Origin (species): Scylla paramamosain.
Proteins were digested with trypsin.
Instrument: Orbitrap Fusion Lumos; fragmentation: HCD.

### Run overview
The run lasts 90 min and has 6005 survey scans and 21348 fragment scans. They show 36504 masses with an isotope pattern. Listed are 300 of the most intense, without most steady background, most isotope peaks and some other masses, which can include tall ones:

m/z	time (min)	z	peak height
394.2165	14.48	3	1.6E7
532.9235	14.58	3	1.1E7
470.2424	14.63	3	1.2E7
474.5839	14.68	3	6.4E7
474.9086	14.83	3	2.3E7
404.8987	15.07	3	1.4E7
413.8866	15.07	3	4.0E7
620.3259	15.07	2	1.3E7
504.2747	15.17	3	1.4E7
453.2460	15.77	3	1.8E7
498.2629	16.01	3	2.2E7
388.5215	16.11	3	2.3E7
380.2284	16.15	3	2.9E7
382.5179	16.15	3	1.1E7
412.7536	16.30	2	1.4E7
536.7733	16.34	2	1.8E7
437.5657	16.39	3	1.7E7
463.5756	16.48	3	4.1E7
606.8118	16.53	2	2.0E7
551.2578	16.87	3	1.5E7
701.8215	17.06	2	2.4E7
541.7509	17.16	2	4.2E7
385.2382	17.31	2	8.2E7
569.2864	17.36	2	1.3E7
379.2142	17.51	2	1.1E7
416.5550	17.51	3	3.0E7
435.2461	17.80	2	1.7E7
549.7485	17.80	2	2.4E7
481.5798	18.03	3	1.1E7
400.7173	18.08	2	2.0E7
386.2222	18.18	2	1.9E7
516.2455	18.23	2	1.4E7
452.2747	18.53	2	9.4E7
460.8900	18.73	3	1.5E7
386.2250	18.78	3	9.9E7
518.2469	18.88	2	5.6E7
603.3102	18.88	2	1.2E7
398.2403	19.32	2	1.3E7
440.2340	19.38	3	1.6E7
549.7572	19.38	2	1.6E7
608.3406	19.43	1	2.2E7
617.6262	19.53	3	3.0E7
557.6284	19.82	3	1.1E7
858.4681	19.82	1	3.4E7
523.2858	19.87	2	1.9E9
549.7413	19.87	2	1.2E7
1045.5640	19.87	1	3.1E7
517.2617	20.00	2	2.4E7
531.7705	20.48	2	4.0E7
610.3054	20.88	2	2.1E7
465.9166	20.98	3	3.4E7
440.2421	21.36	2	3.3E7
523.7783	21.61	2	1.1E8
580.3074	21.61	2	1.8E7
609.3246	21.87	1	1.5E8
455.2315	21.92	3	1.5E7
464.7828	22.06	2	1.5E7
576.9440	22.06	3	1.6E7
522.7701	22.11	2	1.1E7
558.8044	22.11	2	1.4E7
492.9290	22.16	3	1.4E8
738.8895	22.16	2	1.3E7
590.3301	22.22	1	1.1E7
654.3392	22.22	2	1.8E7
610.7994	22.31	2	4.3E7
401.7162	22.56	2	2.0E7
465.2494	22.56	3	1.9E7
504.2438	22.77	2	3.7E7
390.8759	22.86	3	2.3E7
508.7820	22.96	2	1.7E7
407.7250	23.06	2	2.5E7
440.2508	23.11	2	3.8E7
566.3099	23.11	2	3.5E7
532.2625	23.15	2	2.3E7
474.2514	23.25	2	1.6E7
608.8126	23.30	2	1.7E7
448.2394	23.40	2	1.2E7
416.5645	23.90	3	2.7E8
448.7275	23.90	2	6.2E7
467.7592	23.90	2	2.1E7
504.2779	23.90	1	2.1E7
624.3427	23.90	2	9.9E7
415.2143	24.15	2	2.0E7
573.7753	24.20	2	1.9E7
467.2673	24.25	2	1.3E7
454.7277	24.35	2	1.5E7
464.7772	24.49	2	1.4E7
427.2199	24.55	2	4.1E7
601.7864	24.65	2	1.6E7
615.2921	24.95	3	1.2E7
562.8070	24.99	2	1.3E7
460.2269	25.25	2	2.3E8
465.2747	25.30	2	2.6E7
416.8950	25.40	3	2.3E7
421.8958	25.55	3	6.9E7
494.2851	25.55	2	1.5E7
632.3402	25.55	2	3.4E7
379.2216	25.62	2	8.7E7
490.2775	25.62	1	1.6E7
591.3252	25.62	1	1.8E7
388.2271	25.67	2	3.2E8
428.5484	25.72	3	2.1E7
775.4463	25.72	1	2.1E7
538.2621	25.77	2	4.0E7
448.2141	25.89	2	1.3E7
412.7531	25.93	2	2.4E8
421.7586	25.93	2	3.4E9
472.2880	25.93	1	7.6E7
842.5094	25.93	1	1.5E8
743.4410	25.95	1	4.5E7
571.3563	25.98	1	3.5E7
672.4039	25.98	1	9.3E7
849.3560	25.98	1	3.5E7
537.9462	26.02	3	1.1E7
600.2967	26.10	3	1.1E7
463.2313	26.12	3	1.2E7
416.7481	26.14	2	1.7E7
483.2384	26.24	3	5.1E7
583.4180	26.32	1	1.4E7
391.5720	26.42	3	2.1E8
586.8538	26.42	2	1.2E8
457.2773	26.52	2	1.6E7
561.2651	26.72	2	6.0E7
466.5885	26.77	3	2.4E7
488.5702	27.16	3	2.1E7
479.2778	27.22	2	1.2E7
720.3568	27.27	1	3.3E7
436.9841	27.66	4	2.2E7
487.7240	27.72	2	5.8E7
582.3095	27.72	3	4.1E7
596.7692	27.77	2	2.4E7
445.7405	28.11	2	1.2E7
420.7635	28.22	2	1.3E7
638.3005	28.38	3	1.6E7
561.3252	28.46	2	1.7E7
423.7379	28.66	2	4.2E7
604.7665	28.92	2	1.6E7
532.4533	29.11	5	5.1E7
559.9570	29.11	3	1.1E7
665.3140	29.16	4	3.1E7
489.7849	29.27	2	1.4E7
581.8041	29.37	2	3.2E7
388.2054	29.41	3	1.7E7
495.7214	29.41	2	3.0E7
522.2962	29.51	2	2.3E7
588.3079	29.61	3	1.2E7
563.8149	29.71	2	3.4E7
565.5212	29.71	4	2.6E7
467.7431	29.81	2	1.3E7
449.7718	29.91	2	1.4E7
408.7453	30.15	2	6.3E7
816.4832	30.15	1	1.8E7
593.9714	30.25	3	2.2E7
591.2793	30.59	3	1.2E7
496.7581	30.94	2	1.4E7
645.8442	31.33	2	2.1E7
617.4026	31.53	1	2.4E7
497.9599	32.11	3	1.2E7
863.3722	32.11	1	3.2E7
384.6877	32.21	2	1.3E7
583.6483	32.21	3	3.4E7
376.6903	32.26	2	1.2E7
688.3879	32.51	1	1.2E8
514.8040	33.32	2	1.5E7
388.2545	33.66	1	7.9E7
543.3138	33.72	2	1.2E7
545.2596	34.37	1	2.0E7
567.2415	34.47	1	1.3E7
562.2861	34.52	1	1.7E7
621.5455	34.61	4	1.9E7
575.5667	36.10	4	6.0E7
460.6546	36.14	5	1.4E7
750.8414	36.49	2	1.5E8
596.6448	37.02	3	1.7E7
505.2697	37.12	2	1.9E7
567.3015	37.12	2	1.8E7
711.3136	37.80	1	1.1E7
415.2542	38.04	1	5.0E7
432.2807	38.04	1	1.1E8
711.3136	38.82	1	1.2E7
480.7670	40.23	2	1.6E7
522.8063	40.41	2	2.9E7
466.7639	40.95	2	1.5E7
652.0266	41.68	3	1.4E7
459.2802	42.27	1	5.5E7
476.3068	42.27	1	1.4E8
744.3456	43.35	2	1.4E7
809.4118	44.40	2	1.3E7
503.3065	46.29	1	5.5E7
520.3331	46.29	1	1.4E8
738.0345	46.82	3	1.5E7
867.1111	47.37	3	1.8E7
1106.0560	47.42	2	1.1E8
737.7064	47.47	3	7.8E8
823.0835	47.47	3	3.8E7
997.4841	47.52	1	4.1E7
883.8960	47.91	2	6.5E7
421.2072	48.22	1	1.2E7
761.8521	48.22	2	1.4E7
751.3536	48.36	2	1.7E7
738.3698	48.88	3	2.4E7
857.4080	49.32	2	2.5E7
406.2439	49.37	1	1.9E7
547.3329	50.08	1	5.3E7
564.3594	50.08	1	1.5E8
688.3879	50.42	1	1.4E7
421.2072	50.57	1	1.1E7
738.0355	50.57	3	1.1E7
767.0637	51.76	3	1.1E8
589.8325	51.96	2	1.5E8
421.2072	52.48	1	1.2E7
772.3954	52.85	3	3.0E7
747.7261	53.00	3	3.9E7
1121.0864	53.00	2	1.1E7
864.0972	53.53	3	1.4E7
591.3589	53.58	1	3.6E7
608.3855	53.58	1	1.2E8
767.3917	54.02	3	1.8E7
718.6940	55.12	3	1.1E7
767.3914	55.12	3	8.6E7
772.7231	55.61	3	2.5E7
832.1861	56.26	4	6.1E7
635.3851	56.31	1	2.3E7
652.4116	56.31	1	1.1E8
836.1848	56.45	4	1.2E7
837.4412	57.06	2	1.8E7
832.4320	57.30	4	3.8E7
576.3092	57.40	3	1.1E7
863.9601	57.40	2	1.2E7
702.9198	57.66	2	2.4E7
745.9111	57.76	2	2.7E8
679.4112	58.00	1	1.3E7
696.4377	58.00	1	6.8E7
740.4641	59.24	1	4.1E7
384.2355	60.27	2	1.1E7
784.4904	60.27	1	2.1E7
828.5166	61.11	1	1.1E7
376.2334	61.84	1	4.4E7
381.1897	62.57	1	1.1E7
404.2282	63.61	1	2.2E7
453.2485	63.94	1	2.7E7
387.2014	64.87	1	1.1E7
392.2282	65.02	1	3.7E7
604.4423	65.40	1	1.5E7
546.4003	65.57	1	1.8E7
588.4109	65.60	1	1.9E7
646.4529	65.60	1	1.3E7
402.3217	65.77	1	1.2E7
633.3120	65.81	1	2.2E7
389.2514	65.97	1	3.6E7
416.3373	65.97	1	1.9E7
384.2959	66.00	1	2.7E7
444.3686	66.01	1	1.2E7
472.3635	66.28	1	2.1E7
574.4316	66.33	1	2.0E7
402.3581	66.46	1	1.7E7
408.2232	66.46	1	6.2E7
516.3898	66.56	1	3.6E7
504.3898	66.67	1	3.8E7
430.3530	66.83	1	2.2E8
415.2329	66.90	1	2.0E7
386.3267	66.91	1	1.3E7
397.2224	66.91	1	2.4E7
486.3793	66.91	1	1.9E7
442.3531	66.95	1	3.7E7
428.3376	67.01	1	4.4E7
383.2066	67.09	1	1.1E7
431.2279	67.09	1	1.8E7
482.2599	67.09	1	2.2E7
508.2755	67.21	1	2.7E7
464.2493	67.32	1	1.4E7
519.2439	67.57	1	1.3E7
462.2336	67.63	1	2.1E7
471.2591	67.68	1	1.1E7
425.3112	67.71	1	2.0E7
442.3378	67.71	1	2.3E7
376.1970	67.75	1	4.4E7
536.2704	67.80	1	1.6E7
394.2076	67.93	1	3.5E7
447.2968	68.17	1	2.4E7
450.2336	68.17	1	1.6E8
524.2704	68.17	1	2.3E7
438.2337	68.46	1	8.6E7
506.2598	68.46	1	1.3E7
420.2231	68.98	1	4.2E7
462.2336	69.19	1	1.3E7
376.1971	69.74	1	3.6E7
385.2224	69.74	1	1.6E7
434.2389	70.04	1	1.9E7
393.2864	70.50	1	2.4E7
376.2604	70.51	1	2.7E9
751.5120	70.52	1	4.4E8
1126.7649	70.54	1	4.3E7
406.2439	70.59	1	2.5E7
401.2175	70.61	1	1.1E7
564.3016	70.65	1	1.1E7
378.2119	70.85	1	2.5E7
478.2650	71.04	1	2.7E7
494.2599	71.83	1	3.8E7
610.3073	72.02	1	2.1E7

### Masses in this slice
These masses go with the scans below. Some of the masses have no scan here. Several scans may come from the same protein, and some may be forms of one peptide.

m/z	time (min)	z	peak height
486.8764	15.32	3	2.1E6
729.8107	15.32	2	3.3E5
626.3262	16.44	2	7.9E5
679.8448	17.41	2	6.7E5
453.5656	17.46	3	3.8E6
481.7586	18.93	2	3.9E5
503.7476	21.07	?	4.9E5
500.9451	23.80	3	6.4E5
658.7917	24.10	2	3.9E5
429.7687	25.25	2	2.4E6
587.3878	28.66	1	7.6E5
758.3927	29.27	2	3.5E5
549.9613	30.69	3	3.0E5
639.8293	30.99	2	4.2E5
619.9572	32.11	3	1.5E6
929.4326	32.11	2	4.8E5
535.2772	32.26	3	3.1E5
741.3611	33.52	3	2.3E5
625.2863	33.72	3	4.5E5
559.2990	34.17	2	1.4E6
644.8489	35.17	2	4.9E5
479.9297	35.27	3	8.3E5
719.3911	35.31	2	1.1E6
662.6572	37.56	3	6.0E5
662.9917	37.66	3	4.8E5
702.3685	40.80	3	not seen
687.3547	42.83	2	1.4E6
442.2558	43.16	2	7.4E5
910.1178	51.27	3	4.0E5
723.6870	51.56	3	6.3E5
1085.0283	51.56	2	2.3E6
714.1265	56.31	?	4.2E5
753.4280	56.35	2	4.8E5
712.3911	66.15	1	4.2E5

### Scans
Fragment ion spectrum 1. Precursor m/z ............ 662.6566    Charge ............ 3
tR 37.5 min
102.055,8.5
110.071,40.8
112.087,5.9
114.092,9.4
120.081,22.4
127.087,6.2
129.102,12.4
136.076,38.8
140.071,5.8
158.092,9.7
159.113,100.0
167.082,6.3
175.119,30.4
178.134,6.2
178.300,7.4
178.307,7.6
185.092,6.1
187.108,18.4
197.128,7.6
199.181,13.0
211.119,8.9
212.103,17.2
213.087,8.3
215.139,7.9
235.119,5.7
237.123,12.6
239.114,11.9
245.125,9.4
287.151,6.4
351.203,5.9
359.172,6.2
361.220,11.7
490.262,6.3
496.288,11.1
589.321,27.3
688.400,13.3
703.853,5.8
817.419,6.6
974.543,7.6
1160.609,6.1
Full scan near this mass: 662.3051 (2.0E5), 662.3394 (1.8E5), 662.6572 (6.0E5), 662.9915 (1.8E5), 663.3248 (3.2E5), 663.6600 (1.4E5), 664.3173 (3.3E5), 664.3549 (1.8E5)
What each peak is:
y1 +R 175.119
y3 +VS 361.220
y4 +E 490.262
y6 +VV 688.400
y8^2+ +FR 496.288
y12^2+ 703.853
b2 +SV 187.108
y1-NH3 158.092
y2-NH3 245.125
y4-NH3^2+ 237.123
y8-NH3 974.543
y10-NH3 1160.609
a2 159.113
immonium E 102.055
immonium R-NH3 112.087
immonium F 120.081
immonium Y 136.076
Match: SVETYNDGEFRVVEVSR
Estimated confidence: secure
Protein: Laminin subunit alpha (O3P69_010835, A0AAW0TGI6)

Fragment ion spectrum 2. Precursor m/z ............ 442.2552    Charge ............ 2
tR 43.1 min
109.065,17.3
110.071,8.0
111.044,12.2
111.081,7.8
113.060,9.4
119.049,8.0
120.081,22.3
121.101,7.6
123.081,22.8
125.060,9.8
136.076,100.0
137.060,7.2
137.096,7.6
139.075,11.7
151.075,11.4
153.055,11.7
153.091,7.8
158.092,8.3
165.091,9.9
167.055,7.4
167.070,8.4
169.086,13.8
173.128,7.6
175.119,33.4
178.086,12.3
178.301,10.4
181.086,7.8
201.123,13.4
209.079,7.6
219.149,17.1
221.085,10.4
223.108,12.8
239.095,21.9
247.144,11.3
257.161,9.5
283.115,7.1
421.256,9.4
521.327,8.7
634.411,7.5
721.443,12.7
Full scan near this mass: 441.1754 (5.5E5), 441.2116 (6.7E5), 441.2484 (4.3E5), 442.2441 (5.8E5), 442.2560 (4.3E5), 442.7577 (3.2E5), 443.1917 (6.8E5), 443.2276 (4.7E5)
What each peak is:
y1 +R 175.119
y3 +FV 421.256
y1-NH3 158.092
y2-NH3 257.161
a2 223.108
immonium F 120.081
immonium Y 136.076
Match: YSLVFVR
Estimated confidence: probable
Protein: Laminin subunit alpha (O3P69_010835, A0AAW0TGI6)

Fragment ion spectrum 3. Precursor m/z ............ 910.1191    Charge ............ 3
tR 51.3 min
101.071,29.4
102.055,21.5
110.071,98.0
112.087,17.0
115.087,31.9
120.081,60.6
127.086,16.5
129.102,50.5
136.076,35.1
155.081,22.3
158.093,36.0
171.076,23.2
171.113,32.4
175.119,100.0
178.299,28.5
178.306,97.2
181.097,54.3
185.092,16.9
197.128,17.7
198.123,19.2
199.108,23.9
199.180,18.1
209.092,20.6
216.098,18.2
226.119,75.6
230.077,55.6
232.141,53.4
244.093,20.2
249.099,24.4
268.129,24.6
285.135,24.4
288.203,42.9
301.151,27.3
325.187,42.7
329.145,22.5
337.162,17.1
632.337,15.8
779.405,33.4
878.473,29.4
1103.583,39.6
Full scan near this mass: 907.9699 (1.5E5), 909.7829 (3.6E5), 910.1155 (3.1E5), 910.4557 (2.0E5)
What each peak is:
y1 +R 175.119
y2 +I 288.203
y5 +TNE 632.337
y6 +F 779.405
y7 +V 878.473
y9 +PQ 1103.583
b3 +GGD 230.077
b4 +V 329.145
y1-NH3 158.093
a4 301.151
internal-PQV 325.187
internal-AQH 337.162
immonium Q 101.071
immonium E 102.055
immonium H 110.071
immonium R-NH3 112.087
immonium F 120.081
Match: GGDVIAQHFSPTEPTSPQVFTNEIR as its M+1 isotope
Estimated confidence: probable
Protein: Laminin subunit alpha (O3P69_010835, A0AAW0TGI6)

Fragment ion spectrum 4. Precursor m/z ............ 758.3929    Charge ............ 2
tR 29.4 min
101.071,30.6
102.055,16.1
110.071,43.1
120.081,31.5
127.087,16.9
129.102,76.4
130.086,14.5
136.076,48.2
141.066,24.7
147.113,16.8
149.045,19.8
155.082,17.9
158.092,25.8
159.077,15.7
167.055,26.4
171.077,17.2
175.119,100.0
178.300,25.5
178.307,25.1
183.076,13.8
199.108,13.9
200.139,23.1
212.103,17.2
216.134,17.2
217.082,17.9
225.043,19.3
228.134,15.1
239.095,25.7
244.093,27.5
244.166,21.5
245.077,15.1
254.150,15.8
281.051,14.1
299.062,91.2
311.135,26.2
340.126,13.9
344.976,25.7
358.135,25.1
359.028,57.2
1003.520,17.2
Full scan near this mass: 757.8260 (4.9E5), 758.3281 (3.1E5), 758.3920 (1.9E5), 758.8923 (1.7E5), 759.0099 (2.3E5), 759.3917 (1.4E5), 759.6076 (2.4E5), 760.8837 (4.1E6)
What each peak is:
y1 +R 175.119
y10 1003.520
y1-NH3 158.092
b2-H2O 183.076
b3-H2O 311.135
a1 102.055
immonium Q 101.071
Match: EAQALASQTGIVGDR
Estimated confidence: uncertain
Protein: Laminin subunit alpha (O3P69_010835, A0AAW0TGI6), if the peptide is right

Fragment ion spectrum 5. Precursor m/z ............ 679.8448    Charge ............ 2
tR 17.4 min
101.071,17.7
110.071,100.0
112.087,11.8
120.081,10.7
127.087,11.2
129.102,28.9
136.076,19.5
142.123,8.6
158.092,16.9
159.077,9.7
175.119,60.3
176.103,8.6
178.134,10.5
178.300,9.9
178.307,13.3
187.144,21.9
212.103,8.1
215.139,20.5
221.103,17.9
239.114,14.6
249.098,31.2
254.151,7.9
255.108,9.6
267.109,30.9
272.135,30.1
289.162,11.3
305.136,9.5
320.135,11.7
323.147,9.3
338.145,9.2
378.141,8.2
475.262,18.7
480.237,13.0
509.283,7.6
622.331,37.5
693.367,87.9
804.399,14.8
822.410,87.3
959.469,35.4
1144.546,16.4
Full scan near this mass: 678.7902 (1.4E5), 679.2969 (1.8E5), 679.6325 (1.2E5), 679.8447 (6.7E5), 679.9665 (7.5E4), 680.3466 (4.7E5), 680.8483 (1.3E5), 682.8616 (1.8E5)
What each peak is:
y1 +R 175.119
y2 +N 289.162
y4 +SV 475.262
y5 +F 622.331
y6 +A 693.367
y7 +E 822.410
y8 +H 959.469
y8^2+ 480.237
y10 +GQ 1144.546
b2 +IT 215.139
y1-NH3 158.092
y2-NH3 272.135
y7-H2O 804.399
b3-H2O 254.151
a2 187.144
internal-TG 159.077
internal-HE-CO 239.114
internal-HE-H2O 249.098
internal-HE 267.109
internal-HEA-H2O 320.135
internal-GQH 323.147
internal-HEA 338.145
immonium Q 101.071
immonium H 110.071
immonium R-NH3 112.087
immonium F 120.081
Match: ITGQHEAFSVNR
Estimated confidence: secure
Protein: Laminin subunit alpha (O3P69_010835, A0AAW0TGI6)

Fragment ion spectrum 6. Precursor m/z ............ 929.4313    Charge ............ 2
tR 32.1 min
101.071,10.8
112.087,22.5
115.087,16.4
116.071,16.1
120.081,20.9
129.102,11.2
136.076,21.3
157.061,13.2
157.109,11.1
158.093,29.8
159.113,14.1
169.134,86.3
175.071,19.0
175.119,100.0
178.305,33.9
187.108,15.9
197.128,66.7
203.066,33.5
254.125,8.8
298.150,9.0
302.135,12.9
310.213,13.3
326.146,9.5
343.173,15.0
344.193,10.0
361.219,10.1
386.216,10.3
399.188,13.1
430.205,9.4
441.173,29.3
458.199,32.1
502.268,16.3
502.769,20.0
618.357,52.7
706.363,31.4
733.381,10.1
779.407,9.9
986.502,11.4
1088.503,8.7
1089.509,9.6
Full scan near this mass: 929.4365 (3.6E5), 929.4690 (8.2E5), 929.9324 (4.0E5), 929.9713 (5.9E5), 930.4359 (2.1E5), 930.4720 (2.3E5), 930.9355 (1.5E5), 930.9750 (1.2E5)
What each peak is:
y1 +R 175.119
y4 +QQA 502.268
y6 +GF 706.363
b3 +RGE 343.173
b4 +D 458.199
y1-H2O 157.109
y1-NH3 158.093
b3-NH3 326.146
b4-NH3 441.173
b10-CH4SO 1088.503
a4 430.205
immonium Q 101.071
immonium R-NH3 112.087
immonium F 120.081
immonium Y 136.076
b10-CH4SO 13C 1089.509
Match: RGEDGM[+15.9949]LYVDGFQQAR
Estimated confidence: probable
Protein: Laminin subunit alpha (O3P69_010835, A0AAW0TGI6)
Apparently also in the isolation window: SDVPVIEDNRDGTVSVR (2+, m/z 929.47): b2 203.066, b3 302.135, y3 361.219, b4 399.188, y6 618.357, y7 733.381

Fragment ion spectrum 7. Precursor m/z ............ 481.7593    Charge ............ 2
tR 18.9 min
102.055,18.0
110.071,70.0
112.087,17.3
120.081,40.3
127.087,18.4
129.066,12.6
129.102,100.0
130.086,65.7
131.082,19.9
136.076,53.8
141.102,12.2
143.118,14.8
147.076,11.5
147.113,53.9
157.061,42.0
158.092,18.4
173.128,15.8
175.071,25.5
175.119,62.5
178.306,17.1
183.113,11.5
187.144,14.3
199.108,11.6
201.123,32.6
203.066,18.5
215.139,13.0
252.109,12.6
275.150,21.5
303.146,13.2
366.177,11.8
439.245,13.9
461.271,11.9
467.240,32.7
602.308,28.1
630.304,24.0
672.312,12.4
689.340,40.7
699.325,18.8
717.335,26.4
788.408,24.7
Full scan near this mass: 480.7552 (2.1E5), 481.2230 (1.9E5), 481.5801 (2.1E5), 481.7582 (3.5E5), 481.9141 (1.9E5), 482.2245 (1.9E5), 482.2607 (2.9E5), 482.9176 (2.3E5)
What each peak is:
y1 +K 147.113
b3 +RYF 467.240
b4 +Y 630.304
b5 +S 717.335
y1-H2O 129.102
y1-NH3 130.086
y6-H2O 788.408
b2-NH3 303.146
b5-H2O 699.325
a3 439.245
a4 602.308
a5 689.340
immonium R-NH3 112.087
immonium F 120.081
immonium Y 136.076
Match: RYFYSVK
Estimated confidence: favoured
Protein: Laminin subunit alpha (O3P69_010835, A0AAW0TGI6), if the peptide is right

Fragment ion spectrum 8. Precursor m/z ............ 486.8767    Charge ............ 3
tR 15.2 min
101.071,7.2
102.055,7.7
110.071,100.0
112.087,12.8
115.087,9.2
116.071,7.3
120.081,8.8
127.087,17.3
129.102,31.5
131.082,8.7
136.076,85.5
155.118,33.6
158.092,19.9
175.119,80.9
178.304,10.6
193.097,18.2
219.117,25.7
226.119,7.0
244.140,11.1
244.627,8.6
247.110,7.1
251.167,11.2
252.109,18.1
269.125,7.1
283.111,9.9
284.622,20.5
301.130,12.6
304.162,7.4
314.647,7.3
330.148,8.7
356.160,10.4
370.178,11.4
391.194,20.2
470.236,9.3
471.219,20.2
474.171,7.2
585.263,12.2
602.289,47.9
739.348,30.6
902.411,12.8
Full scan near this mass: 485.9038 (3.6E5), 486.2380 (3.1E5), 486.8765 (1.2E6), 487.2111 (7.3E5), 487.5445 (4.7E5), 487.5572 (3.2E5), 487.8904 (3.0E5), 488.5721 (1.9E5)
What each peak is:
y1 +R 175.119
y2 +E 304.162
y3 +S 391.194
y4^2+ +P 244.627
y5 +N 602.289
y6 +H 739.348
y6^2+ 370.178
y7 +Y 902.411
b2 +M[+15.9949]V 247.110
y1-NH3 158.092
y4-H2O 470.236
y4-NH3 471.219
y5-NH3 585.263
b3-CH4SO 330.148
a2 219.117
internal-HN 252.109
internal-YH 301.130
internal-M[+15.9949]YY 474.171
immonium E 102.055
immonium H 110.071
immonium R-NH3 112.087
immonium Y 136.076
Match: M[+15.9949]VM[+15.9949]YYHNPSER
Estimated confidence: secure
Protein: Laminin subunit alpha (O3P69_010835, A0AAW0TGI6)

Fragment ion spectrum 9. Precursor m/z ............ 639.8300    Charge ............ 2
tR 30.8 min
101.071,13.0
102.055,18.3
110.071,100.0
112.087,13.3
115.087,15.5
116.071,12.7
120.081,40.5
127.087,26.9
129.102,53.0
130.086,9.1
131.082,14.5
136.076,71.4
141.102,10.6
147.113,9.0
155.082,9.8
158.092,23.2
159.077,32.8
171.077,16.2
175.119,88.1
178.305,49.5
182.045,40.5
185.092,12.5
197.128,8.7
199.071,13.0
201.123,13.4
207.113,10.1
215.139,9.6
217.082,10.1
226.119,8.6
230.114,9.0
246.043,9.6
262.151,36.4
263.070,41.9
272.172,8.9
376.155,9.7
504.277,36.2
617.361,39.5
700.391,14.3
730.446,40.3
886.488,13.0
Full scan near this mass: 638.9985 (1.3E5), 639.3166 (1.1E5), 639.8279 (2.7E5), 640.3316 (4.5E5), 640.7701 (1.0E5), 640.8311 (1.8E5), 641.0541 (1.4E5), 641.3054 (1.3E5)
What each peak is:
y1 +R 175.119
y5 700.391
y7 +SV 886.488
b2 +SA 159.077
b3 +A 230.114
y1-NH3 158.092
a2 131.082
immonium Q 101.071
immonium H 110.071
immonium R-NH3 112.087
immonium F 120.081
immonium Y 136.076
Match: SAAYSVFLHQR
Estimated confidence: probable
Protein: Laminin subunit alpha (O3P69_010835, A0AAW0TGI6)

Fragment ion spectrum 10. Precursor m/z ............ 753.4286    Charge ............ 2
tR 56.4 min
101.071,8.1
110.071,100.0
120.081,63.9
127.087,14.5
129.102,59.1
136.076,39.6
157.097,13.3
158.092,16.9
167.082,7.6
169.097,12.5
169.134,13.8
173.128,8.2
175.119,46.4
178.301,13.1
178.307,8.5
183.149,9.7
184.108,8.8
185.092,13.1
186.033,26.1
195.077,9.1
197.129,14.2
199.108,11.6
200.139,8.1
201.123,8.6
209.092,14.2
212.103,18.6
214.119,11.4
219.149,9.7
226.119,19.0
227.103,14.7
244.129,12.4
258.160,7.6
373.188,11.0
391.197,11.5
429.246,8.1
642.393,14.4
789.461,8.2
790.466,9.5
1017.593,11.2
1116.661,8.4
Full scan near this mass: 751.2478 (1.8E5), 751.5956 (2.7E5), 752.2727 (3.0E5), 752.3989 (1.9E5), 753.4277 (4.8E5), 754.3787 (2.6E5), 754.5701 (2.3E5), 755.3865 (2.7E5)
What each peak is:
y1 +R 175.119
y6 642.393
y7 +F 789.461
b2 +DK 244.129
b3 +F 391.197
y1-NH3 158.092
y4-NH3 429.246
b2-H2O 226.119
b2-NH3 227.103
b3-H2O 373.188
immonium F 120.081
Match: DKFVNLFPVTGLR
Estimated confidence: probable
Protein: Laminin subunit alpha (O3P69_010835, A0AAW0TGI6)

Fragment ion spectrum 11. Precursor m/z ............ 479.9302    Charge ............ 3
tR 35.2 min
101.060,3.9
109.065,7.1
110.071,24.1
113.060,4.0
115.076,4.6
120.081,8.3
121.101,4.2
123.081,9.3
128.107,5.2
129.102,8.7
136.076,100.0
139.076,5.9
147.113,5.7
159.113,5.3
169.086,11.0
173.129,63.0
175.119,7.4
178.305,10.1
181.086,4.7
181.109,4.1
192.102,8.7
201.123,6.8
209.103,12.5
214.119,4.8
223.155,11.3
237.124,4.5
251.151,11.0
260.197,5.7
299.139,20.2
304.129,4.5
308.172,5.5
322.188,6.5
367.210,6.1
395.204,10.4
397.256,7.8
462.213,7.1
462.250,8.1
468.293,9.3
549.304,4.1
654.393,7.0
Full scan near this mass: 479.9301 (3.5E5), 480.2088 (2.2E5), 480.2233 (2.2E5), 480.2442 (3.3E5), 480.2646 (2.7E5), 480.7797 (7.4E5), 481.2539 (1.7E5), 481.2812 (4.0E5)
What each peak is:
y1 +K 147.113
y2 +I 260.197
y3 +H 397.256
y4 +A 468.293
y6 +SV 654.393
b2 +SL 201.123
y1-H2O 129.102
a2 173.129
internal-AH-CO 181.109
internal-AH 209.103
internal-HI-CO 223.155
internal-HI 251.151
internal-VAH 308.172
internal-AHI 322.188
internal-SVAH 395.204
immonium H 110.071
immonium Y 136.076
Match: SLYYTGVSVAHIK
Estimated confidence: secure
Protein: protein-glutamine gamma-glutamyltransferase (O3P69_015979, A0AAW0T978)

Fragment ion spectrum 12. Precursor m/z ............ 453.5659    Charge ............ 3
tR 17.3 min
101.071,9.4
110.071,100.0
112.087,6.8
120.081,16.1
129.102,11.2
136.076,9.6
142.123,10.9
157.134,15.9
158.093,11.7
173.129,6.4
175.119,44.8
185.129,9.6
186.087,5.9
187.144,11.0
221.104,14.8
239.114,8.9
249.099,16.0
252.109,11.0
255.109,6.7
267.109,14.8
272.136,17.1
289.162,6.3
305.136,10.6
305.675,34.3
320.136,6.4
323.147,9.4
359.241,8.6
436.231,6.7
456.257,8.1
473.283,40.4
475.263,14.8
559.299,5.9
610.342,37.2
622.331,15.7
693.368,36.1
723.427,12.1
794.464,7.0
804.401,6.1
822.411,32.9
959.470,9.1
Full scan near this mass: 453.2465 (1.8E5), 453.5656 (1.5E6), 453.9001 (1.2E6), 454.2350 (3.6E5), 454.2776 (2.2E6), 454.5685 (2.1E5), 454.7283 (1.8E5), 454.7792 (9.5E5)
Same neutral mass as scan 5, at another charge and at about the same time. Shared peaks include that scan's y1, y2, y4, y5, y6, y7 and y8.
What each peak is:
y1 +R 175.119
y2 +N 289.162
y4 +SV 475.263
y5 +F 622.331
y6 +A 693.368
y7 +E 822.411
y8 +H 959.470
y1-NH3 158.093
y2-NH3 272.136
y7-H2O 804.401
a2 187.144
internal-GQ 186.087
internal-HE-CO 239.114
internal-HE-H2O 249.099
internal-HE 267.109
internal-GQH 323.147
immonium Q 101.071
immonium H 110.071
immonium R-NH3 112.087
immonium F 120.081
Match: ITGQHEAFSVNR
Estimated confidence: secure
Protein: Laminin subunit alpha (O3P69_010835, A0AAW0TGI6)

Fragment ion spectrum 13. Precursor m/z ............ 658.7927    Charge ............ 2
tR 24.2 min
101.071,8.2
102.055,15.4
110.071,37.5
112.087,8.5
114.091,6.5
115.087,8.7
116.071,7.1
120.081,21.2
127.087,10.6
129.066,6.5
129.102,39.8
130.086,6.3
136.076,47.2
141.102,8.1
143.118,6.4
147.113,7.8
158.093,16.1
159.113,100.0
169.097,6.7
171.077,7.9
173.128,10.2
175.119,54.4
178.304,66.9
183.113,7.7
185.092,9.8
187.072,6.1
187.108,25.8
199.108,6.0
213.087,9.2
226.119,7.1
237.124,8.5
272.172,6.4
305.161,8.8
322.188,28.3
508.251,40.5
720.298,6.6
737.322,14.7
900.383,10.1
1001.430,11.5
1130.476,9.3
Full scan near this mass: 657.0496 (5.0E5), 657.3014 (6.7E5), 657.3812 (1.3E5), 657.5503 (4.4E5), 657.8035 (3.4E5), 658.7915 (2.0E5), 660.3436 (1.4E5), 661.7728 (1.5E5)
What each peak is:
y1 +R 175.119
y2 +F 322.188
y4 +GE 508.251
y6 +ND 737.322
y7 +Y 900.383
y8 +T 1001.430
y9 +E 1130.476
b2 +SV 187.108
y1-NH3 158.093
y2-NH3 305.161
y6-NH3 720.298
b2-H2O 169.097
a2 159.113
internal-GE 187.072
immonium E 102.055
immonium R-NH3 112.087
immonium F 120.081
immonium Y 136.076
Match: SVETYNDGEFR
Estimated confidence: secure
Protein: Laminin subunit alpha (O3P69_010835, A0AAW0TGI6)

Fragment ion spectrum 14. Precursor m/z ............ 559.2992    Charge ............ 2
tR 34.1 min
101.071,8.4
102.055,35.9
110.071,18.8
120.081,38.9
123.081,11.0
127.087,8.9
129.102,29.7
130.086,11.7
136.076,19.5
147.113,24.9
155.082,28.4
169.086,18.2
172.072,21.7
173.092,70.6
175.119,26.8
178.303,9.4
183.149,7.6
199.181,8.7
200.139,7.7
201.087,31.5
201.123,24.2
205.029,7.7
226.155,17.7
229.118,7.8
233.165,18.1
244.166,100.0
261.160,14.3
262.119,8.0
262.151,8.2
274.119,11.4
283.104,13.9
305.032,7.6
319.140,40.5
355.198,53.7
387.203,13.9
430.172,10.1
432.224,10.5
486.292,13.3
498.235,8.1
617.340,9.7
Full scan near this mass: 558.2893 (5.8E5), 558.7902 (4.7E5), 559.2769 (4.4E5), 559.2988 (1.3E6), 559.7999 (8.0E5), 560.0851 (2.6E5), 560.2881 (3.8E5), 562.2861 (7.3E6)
What each peak is:
y1 +K 147.113
y2 +P 244.166
y4 +IE 486.292
b2 +AE 201.087
y1-H2O 129.102
y1-NH3 130.086
y2-H2O 226.155
y3-H2O 355.198
a2 173.092
internal-GN 172.072
internal-FI-CO 233.165
internal-FI 261.160
internal-NF 262.119
internal-GNF 319.140
internal-GNFI 432.224
immonium E 102.055
immonium F 120.081
Match: AEGNFIIEPK
Estimated confidence: probable
Protein: protein-glutamine gamma-glutamyltransferase (O3P69_015979, A0AAW0T978)

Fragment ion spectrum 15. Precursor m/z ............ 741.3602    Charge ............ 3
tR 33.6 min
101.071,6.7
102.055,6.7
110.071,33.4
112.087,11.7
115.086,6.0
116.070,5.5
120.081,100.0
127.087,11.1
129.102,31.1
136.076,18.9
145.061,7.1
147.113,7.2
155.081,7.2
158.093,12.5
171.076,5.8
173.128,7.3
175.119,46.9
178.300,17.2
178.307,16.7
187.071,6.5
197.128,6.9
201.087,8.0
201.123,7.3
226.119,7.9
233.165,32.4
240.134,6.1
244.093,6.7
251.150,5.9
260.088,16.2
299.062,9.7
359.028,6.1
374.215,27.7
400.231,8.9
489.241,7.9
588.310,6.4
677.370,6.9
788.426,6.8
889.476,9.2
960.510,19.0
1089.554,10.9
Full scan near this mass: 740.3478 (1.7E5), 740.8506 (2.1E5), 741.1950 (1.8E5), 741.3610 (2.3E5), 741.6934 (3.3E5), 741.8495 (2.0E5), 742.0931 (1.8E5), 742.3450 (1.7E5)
What each peak is:
y1 +R 175.119
y3 +QA 374.215
y4 +D 489.241
y5 +V 588.310
y7 +SL 788.426
y8 +T 889.476
y9 +A 960.510
y10 +E 1089.554
y1-NH3 158.093
a2 233.165
internal-SG 145.061
internal-LS-CO 173.128
internal-DA 187.071
internal-AE 201.087
internal-LS 201.123
internal-DQ 244.093
internal-SGD 260.088
immonium Q 101.071
immonium E 102.055
immonium R-NH3 112.087
immonium F 120.081
Match: FLSGDAEGNNKEATSLVDQAR
Estimated confidence: probable
Protein: Laminin subunit alpha (O3P69_010835, A0AAW0TGI6)

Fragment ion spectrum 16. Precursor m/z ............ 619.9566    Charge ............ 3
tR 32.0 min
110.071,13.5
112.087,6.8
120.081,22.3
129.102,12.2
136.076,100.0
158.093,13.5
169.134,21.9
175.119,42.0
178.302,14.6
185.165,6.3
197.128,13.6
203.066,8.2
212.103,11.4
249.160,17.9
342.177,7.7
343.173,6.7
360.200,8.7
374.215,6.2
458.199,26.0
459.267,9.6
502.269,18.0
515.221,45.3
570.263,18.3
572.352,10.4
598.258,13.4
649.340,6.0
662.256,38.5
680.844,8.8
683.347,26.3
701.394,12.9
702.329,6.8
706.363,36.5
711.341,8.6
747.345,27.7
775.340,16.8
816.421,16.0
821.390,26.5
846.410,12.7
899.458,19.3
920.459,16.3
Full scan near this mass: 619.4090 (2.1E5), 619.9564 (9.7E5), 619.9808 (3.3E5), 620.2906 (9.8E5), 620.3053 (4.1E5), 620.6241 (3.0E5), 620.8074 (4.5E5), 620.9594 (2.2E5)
The same neutral mass as scan 6, in a different charge state and at about the same time. Recurring here: that scan's b3, b4, y1, y4 and y6.
What each peak is:
y1 +R 175.119
y3 +QA 374.215
y4 +Q 502.269
y5 +F 649.340
y6 +G 706.363
y7 +D 821.390
y8 +V 920.459
b3 +RGE 343.173
b4 +D 458.199
b5 +G 515.221
b6 +M[+15.9949] 662.256
b7 +L 775.340
y1-NH3 158.093
b6-CH4SO 598.258
b7-CH4SO 711.341
a7 747.345
immonium R-NH3 112.087
immonium F 120.081
immonium Y 136.076
Match: RGEDGM[+15.9949]LYVDGFQQAR
Estimated confidence: secure
Protein: Laminin subunit alpha (O3P69_010835, A0AAW0TGI6)
Apparently also in the isolation window: YLM[+15.9949]DELVQGR (2+, m/z 620.31): y3 360.200, y4 459.267, y5 572.352, y6 701.394, y7 816.421

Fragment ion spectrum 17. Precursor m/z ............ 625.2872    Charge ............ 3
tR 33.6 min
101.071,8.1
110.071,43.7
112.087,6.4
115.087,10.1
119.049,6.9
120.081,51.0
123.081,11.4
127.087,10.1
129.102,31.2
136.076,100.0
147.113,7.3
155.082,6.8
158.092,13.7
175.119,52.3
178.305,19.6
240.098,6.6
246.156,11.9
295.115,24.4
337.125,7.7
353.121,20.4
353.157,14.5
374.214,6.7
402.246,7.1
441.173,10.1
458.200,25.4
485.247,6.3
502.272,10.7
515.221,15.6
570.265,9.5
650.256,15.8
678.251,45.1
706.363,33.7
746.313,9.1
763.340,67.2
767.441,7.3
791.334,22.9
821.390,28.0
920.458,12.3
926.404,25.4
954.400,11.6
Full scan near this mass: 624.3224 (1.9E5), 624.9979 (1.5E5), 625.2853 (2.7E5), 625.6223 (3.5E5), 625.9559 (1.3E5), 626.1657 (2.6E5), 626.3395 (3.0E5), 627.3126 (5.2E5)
Against scan 6, this peptide measures about 15.99 Da heavier. The peaks in common include that scan's b4, y1, y4 and y6.
What each peak is:
y1 +R 175.119
y2 +A 246.156
y3 +Q 374.214
y4 +Q 502.272
y6 +GF 706.363
y7 +D 821.390
y8 +V 920.458
b4 458.200
b5 +G 515.221
b6 +M[+31.9898] 678.251
b7 +L 791.334
b8 +Y 954.400
y1-NH3 158.092
y4-NH3 485.247
b4-NH3 441.173
a6 650.256
a7 763.340
a8 926.404
immonium Q 101.071
immonium R-NH3 112.087
immonium F 120.081
immonium Y 136.076
Match: RGEDGM[+31.9898]LYVDGFQQAR
Estimated confidence: probable
Protein: Laminin subunit alpha (O3P69_010835, A0AAW0TGI6)

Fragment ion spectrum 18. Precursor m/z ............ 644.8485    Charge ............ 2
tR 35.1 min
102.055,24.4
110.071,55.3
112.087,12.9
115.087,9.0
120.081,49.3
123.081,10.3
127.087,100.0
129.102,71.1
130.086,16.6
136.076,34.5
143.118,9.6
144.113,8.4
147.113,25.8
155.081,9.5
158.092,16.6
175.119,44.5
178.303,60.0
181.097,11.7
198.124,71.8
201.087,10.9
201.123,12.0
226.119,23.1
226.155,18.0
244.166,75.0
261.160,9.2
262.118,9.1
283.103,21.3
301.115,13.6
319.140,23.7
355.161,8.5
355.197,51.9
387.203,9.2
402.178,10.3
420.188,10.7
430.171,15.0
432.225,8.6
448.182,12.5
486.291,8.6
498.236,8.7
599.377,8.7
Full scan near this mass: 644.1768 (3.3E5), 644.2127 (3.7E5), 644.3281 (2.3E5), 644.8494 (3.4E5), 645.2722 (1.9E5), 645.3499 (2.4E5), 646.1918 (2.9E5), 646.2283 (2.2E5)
What each peak is:
y1 +K 147.113
y2 +P 244.166
y4 +IE 486.291
y5 +I 599.377
y1-H2O 129.102
y1-NH3 130.086
y2-H2O 226.155
y3-H2O 355.197
b2-NH3 226.119
b3-NH3 355.161
a1 144.113
internal-EGN-H2O 283.103
internal-EGN 301.115
internal-GNF 319.140
internal-GNFI 432.225
internal-EGNF 448.182
immonium E 102.055
immonium F 120.081
Match: K[+43.0058]AEGNFIIEPK
Estimated confidence: outside chance
Protein: protein-glutamine gamma-glutamyltransferase (O3P69_015979, A0AAW0T978), if the peptide is right

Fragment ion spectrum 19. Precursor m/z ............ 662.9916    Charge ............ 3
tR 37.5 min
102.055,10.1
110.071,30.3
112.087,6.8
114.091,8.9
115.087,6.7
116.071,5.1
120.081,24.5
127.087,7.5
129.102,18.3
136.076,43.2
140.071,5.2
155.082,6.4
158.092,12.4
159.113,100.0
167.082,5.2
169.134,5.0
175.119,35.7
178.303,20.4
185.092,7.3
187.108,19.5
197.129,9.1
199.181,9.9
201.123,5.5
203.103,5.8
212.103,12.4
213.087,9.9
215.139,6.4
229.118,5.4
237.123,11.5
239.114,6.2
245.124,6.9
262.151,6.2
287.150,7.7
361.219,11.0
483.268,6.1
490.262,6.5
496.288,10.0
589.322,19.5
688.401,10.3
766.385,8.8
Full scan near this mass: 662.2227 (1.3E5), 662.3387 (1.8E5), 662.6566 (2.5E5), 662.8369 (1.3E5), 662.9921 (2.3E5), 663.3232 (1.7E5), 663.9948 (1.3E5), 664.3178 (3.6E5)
What each peak is:
y1 +R 175.119
y2 +S 262.151
y3 +V 361.219
y4 +E 490.262
y6 +VV 688.401
y8^2+ +FR 496.288
b2 +SV 187.108
y1-NH3 158.092
y2-NH3 245.124
y4-NH3^2+ 237.123
a2 159.113
internal-VE-CO 201.123
internal-VE 229.118
immonium E 102.055
immonium R-NH3 112.087
immonium F 120.081
immonium Y 136.076
Match: SVETYNDGEFRVVEVSR as its M+1 isotope
Estimated confidence: secure
Protein: Laminin subunit alpha (O3P69_010835, A0AAW0TGI6)

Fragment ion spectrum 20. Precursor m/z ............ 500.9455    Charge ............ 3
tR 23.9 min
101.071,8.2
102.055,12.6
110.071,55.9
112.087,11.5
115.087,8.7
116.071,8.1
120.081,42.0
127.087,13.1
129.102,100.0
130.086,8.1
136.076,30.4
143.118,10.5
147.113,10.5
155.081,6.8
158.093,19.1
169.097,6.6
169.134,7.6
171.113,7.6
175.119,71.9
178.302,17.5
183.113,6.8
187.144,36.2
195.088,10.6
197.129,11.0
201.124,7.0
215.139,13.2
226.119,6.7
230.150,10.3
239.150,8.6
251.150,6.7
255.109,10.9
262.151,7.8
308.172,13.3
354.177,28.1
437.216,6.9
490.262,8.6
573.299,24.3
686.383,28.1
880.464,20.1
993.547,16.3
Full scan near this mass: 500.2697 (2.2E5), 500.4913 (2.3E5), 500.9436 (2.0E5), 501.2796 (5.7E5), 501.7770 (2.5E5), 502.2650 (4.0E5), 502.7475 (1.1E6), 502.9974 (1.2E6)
What each peak is:
y1 +R 175.119
y4 +SVE 490.262
b2 +TK 230.150
y1-NH3 158.093
y5-CH4SO 573.299
y6-CH4SO 686.383
y8-CH4SO 880.464
b9-H2O 993.547
internal-LGH 308.172
immonium E 102.055
immonium H 110.071
immonium R-NH3 112.087
Match: TKTLLGHLM[+15.9949]SVER
Estimated confidence: probable
Protein: Laminin subunit alpha (O3P69_010835, A0AAW0TGI6)

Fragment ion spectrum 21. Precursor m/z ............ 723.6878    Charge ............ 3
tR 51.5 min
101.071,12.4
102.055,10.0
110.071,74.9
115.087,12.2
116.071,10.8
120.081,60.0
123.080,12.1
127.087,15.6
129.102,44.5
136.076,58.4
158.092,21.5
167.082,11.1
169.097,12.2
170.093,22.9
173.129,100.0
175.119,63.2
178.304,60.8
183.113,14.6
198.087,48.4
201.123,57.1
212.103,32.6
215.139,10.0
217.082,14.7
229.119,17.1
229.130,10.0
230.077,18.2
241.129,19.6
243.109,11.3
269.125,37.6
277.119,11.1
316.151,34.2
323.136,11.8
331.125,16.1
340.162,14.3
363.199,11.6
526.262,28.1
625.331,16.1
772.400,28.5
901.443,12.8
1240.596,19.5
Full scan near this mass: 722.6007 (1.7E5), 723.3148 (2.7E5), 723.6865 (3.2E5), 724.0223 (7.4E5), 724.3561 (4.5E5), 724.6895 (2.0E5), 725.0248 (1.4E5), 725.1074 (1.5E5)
What each peak is:
y1 +R 175.119
y3 +ST 363.199
y4 +Y 526.262
y5 +V 625.331
y6 +F 772.400
y7 +E 901.443
y10 +PNQ 1240.596
b2 +SI 201.123
b3 +D 316.151
y1-NH3 158.092
b2-H2O 183.113
a2 173.129
internal-AP 169.097
internal-PN 212.103
internal-IT 215.139
internal-TD 217.082
internal-ID 229.119
internal-DN 230.077
internal-NQ 243.109
internal-EF 277.119
internal-TDN 331.125
internal-PNQ 340.162
immonium Q 101.071
immonium E 102.055
immonium F 120.081
immonium Y 136.076
Match: SIDITDNVAPNQEFVYSTR
Estimated confidence: secure
Protein: protein-glutamine gamma-glutamyltransferase (O3P69_015979, A0AAW0T978)

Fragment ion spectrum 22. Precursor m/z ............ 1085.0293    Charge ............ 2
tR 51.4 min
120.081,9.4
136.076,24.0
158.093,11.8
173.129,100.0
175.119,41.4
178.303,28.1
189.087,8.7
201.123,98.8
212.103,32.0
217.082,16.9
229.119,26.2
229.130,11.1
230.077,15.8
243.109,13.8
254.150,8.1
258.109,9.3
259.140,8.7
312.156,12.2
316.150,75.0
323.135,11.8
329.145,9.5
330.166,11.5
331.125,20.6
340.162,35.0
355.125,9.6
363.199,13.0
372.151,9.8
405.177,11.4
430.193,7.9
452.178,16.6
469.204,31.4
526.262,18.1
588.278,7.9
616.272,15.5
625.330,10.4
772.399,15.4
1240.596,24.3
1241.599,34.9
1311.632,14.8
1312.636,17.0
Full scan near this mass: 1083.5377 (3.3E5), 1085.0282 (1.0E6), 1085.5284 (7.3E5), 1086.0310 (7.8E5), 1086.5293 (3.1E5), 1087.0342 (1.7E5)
Same neutral mass as scan 21, in a different charge state and at about the same time. Recurring here: scan 21's b2, b3, y1, y3, y4, y5, y6 and y10.
What each peak is:
y1 +R 175.119
y3 +ST 363.199
y4 +Y 526.262
y5 +V 625.330
y6 +F 772.399
y10 1240.596
y11 +A 1311.632
b2 +SI 201.123
b3 +D 316.150
y1-NH3 158.093
y2-NH3 259.140
a2 173.129
internal-ST 189.087
internal-PN 212.103
internal-TD 217.082
internal-ID 229.119
internal-DN 230.077
internal-NQ 243.109
internal-QE 258.109
internal-DIT-H2O 312.156
internal-DNV 329.145
internal-DIT 330.166
internal-TDN 331.125
internal-PNQ 340.162
internal-NQE 372.151
internal-QEF 405.177
internal-TDNV 430.193
internal-PNQE 469.204
internal-PNQEF 616.272
immonium F 120.081
immonium Y 136.076
y10 13C 1241.599
y11 13C 1312.636
Match: SIDITDNVAPNQEFVYSTR
Estimated confidence: secure
Protein: protein-glutamine gamma-glutamyltransferase (O3P69_015979, A0AAW0T978)

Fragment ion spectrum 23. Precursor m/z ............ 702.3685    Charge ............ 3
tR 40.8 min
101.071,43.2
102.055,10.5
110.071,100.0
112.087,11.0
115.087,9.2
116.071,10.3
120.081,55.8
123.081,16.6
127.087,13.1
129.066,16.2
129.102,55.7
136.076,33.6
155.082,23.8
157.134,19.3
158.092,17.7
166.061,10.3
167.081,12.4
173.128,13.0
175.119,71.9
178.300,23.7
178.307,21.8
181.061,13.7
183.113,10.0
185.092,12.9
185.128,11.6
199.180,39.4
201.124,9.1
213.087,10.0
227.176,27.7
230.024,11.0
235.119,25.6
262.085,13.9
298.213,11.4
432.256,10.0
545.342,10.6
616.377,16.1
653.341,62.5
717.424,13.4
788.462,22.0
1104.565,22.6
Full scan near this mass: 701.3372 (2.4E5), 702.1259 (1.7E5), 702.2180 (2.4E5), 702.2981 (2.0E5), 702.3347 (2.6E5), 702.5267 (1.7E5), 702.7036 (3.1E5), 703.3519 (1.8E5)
What each peak is:
y1 +R 175.119
y3 +KE 432.256
y4 +L 545.342
y5 +A 616.377
y6 +T 717.424
y7 +A 788.462
y10 +SND 1104.565
b2 +LL 227.176
b3 +A 298.213
y1-NH3 158.092
a2 199.180
immonium E 102.055
immonium R-NH3 112.087
Match: LLALNM[+15.9949]ETVSNDATALKER
Estimated confidence: secure
Protein: Laminin subunit alpha (O3P69_010835, A0AAW0TGI6)

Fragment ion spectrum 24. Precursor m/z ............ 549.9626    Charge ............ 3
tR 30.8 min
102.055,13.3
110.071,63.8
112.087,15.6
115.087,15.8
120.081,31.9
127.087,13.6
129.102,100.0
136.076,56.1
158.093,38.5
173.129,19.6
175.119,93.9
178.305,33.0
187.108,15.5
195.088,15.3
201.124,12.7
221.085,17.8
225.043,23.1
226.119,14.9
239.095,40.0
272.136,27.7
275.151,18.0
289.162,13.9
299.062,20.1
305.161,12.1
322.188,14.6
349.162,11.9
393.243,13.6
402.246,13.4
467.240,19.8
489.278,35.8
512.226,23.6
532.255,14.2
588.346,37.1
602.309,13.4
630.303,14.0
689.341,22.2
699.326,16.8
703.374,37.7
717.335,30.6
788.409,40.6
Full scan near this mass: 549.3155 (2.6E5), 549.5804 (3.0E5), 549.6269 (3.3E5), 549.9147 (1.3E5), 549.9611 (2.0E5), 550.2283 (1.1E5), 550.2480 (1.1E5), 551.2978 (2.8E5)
What each peak is:
y1 +R 175.119
y3 +GG 289.162
y4 +I 402.246
y5 +S 489.278
y6 +V 588.346
y7 +D 703.374
b3 +RYF 467.240
b4 +Y 630.303
b5 +S 717.335
y1-NH3 158.093
y3-NH3 272.136
b5-H2O 699.326
a4 602.309
a5 689.341
internal-SI-CO 173.129
internal-SV 187.108
internal-SI 201.124
immonium R-NH3 112.087
immonium F 120.081
immonium Y 136.076
Match: RYFYSVKDVSIGGR as its M+1 isotope
Estimated confidence: secure
Protein: Laminin subunit alpha (O3P69_010835, A0AAW0TGI6)

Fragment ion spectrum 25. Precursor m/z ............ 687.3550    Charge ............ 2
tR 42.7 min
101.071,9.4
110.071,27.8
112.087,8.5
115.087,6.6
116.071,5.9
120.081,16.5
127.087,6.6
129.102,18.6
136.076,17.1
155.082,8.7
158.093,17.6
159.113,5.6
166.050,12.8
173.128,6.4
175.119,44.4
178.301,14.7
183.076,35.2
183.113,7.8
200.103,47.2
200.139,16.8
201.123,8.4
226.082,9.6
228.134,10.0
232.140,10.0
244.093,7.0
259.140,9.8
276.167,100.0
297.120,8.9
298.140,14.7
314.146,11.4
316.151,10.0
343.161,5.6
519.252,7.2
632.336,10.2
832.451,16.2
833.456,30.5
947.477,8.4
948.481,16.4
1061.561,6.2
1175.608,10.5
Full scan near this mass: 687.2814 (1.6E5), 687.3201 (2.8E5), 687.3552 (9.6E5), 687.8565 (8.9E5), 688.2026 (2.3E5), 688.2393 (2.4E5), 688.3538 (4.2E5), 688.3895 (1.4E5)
What each peak is:
y1 +R 175.119
y2 +T 276.167
y4 +QD 519.252
y5 +L 632.336
y7 +SL 832.451
y8 +D 947.477
b2 +AQ 200.103
b3 +N 314.146
y1-NH3 158.093
y2-NH3 259.140
b2-NH3 183.076
b3-NH3 297.120
internal-SL-CO 173.128
internal-SL-H2O 183.113
internal-NL-CO 200.139
internal-SL 201.123
internal-NL 228.134
internal-QD 244.093
internal-LDS-H2O 298.140
internal-LDS 316.151
internal-NLD 343.161
immonium Q 101.071
immonium R-NH3 112.087
Match: AQNLDSLLQDTR
Estimated confidence: secure
Protein: Laminin subunit alpha (O3P69_010835, A0AAW0TGI6)

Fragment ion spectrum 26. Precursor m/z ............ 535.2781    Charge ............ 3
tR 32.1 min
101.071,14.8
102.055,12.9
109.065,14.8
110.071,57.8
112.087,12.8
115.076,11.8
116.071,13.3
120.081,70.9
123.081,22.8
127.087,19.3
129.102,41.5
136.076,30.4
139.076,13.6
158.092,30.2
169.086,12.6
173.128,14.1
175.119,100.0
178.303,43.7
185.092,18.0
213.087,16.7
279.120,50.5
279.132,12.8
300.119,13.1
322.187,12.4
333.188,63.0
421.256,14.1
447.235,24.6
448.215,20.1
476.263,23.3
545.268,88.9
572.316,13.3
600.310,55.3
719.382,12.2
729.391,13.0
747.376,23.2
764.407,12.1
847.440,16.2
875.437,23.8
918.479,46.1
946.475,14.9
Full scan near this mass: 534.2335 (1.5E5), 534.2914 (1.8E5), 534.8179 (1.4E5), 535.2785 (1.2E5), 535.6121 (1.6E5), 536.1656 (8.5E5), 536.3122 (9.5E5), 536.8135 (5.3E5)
What each peak is:
y1 +R 175.119
y3 +SA 333.188
y4 +D 448.215
y5 +P 545.268
y7 +AL 729.391
b5 600.310
b6 +F 747.376
b7 +Q 875.437
b8 +A 946.475
y1-NH3 158.092
a5 572.316
a6 719.382
a7 847.440
a8 918.479
internal-PD-CO 185.092
internal-PD 213.087
internal-PDS 300.119
immonium Q 101.071
immonium E 102.055
immonium R-NH3 112.087
immonium F 120.081
Match: NSRIEFQALPDSAR
Estimated confidence: secure
Protein: Laminin subunit alpha (O3P69_010835, A0AAW0TGI6)

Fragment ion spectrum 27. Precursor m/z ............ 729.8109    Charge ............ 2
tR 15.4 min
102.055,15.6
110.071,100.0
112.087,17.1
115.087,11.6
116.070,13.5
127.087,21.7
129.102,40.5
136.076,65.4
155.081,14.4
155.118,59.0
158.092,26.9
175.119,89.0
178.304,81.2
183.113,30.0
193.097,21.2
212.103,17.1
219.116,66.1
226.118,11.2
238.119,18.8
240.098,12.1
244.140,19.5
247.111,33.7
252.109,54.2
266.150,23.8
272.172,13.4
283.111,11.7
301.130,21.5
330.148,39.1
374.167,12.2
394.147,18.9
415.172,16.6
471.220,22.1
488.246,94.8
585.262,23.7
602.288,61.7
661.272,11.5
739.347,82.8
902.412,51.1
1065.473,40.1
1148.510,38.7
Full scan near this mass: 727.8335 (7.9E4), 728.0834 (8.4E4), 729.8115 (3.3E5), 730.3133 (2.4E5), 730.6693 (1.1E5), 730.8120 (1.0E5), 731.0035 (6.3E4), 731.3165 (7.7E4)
Same neutral mass as scan 8, in a different charge state and at about the same time. Shared peaks include scan 8's b2, y1, y5, y6 and y7.
What each peak is:
y1 +R 175.119
y4 +PSE 488.246
y5 +N 602.288
y6 +H 739.347
y7 +Y 902.412
y8 +Y 1065.473
b2 +M[+15.9949]V 247.111
b3 +M[+15.9949] 394.147
y1-NH3 158.092
y3-NH3 374.167
y4-NH3 471.220
y5-NH3 585.262
y9-CH4SO 1148.510
b2-CH4SO 183.113
b3-CH4SO 330.148
a2 219.116
internal-NP 212.103
internal-HN 252.109
internal-YH 301.130
internal-YHN 415.172
immonium E 102.055
immonium H 110.071
immonium R-NH3 112.087
immonium Y 136.076
Match: M[+15.9949]VM[+15.9949]YYHNPSER
Estimated confidence: secure
Protein: Laminin subunit alpha (O3P69_010835, A0AAW0TGI6)

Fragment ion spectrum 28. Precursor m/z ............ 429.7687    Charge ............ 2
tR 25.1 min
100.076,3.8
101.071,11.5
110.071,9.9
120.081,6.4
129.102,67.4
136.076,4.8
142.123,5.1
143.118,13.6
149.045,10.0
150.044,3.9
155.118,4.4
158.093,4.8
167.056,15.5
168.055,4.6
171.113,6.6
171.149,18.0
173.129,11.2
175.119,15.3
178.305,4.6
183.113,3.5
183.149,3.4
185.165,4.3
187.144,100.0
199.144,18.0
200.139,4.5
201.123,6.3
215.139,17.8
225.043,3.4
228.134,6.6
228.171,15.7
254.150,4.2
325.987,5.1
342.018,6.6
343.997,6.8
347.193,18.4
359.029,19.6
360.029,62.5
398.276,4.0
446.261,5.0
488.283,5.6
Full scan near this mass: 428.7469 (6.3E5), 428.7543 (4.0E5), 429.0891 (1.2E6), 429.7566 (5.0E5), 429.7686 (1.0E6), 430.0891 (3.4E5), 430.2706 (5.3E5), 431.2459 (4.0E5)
What each peak is:
y3 +KAE 347.193
y4 +V 446.261
b2 +TL 215.139
a2 187.144
internal-VVKA 398.276
Match: TLVVVKAE
Estimated confidence: probable
Protein: protein-glutamine gamma-glutamyltransferase (O3P69_015979, A0AAW0T978)

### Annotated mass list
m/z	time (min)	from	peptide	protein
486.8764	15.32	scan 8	M[+15.9949]VM[+15.9949]YYHNPSER	Laminin subunit alpha (A0AAW0TGI6)
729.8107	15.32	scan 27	M[+15.9949]VM[+15.9949]YYHNPSER	Laminin subunit alpha (A0AAW0TGI6)
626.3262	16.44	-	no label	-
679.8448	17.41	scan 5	ITGQHEAFSVNR	Laminin subunit alpha (A0AAW0TGI6)
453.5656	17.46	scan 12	ITGQHEAFSVNR	Laminin subunit alpha (A0AAW0TGI6)
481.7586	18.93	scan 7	RYFYSVK (uncertain)	Laminin subunit alpha (A0AAW0TGI6), if the peptide is right
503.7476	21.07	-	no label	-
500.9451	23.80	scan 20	TKTLLGHLM[+15.9949]SVER	Laminin subunit alpha (A0AAW0TGI6)
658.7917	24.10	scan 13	SVETYNDGEFR	Laminin subunit alpha (A0AAW0TGI6)
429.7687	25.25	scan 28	TLVVVKAE	protein-glutamine gamma-glutamyltransferase (A0AAW0T978)
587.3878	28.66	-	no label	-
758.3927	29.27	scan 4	EAQALASQTGIVGDR (uncertain)	Laminin subunit alpha (A0AAW0TGI6), if the peptide is right
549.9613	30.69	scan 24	RYFYSVKDVSIGGR as its M+1 isotope	Laminin subunit alpha (A0AAW0TGI6)
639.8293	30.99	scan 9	SAAYSVFLHQR	Laminin subunit alpha (A0AAW0TGI6)
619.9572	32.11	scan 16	RGEDGM[+15.9949]LYVDGFQQAR	Laminin subunit alpha (A0AAW0TGI6)
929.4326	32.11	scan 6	RGEDGM[+15.9949]LYVDGFQQAR	Laminin subunit alpha (A0AAW0TGI6)
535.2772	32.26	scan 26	NSRIEFQALPDSAR	Laminin subunit alpha (A0AAW0TGI6)
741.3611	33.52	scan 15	FLSGDAEGNNKEATSLVDQAR	Laminin subunit alpha (A0AAW0TGI6)
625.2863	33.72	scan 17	RGEDGM[+31.9898]LYVDGFQQAR	Laminin subunit alpha (A0AAW0TGI6)
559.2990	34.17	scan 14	AEGNFIIEPK	protein-glutamine gamma-glutamyltransferase (A0AAW0T978)
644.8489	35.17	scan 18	K[+43.0058]AEGNFIIEPK (only a guess)	protein-glutamine gamma-glutamyltransferase (A0AAW0T978), if the peptide is right
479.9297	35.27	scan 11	SLYYTGVSVAHIK	protein-glutamine gamma-glutamyltransferase (A0AAW0T978)
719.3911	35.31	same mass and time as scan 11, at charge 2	SLYYTGVSVAHIK	protein-glutamine gamma-glutamyltransferase (A0AAW0T978)
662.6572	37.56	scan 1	SVETYNDGEFRVVEVSR	Laminin subunit alpha (A0AAW0TGI6)
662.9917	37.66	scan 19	SVETYNDGEFRVVEVSR as its M+1 isotope	Laminin subunit alpha (A0AAW0TGI6)
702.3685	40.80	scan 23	LLALNM[+15.9949]ETVSNDATALKER	Laminin subunit alpha (A0AAW0TGI6)
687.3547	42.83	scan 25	AQNLDSLLQDTR	Laminin subunit alpha (A0AAW0TGI6)
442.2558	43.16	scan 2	YSLVFVR	Laminin subunit alpha (A0AAW0TGI6)
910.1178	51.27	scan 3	GGDVIAQHFSPTEPTSPQVFTNEIR as its M+1 isotope	Laminin subunit alpha (A0AAW0TGI6)
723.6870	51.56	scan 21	SIDITDNVAPNQEFVYSTR	protein-glutamine gamma-glutamyltransferase (A0AAW0T978)
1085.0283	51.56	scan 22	SIDITDNVAPNQEFVYSTR	protein-glutamine gamma-glutamyltransferase (A0AAW0T978)
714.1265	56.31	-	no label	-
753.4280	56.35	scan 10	DKFVNLFPVTGLR	Laminin subunit alpha (A0AAW0TGI6)
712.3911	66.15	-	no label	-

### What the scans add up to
- Scans 1, 2, 3, 5, 6, 8, 9, 10, 12, 13, 15, 16, 17, 19, 20, 23, 24, 25, 26 and 27: 15 peptides of Laminin subunit alpha (O3P69_010835, A0AAW0TGI6). These scans cover residues 242-254, 262-275, 887-897, 1671-1677, 1693-1717, 2150-2160, 2372-2392, 2451-2462, 2567-2585, 2887-2899, 2968-2984, 3346-3359, 3430-3445 and 3499-3510 of its 3695 residues. Scans 4 and 7 may belong here too.
- Scans 11, 14, 21, 22 and 28: 4 peptides of protein-glutamine gamma-glutamyltransferase (O3P69_015979, A0AAW0T978). These scans cover residues 578-590, 592-601, 698-716 and 744-751 of its 751 residues. Scan 18 may belong here too.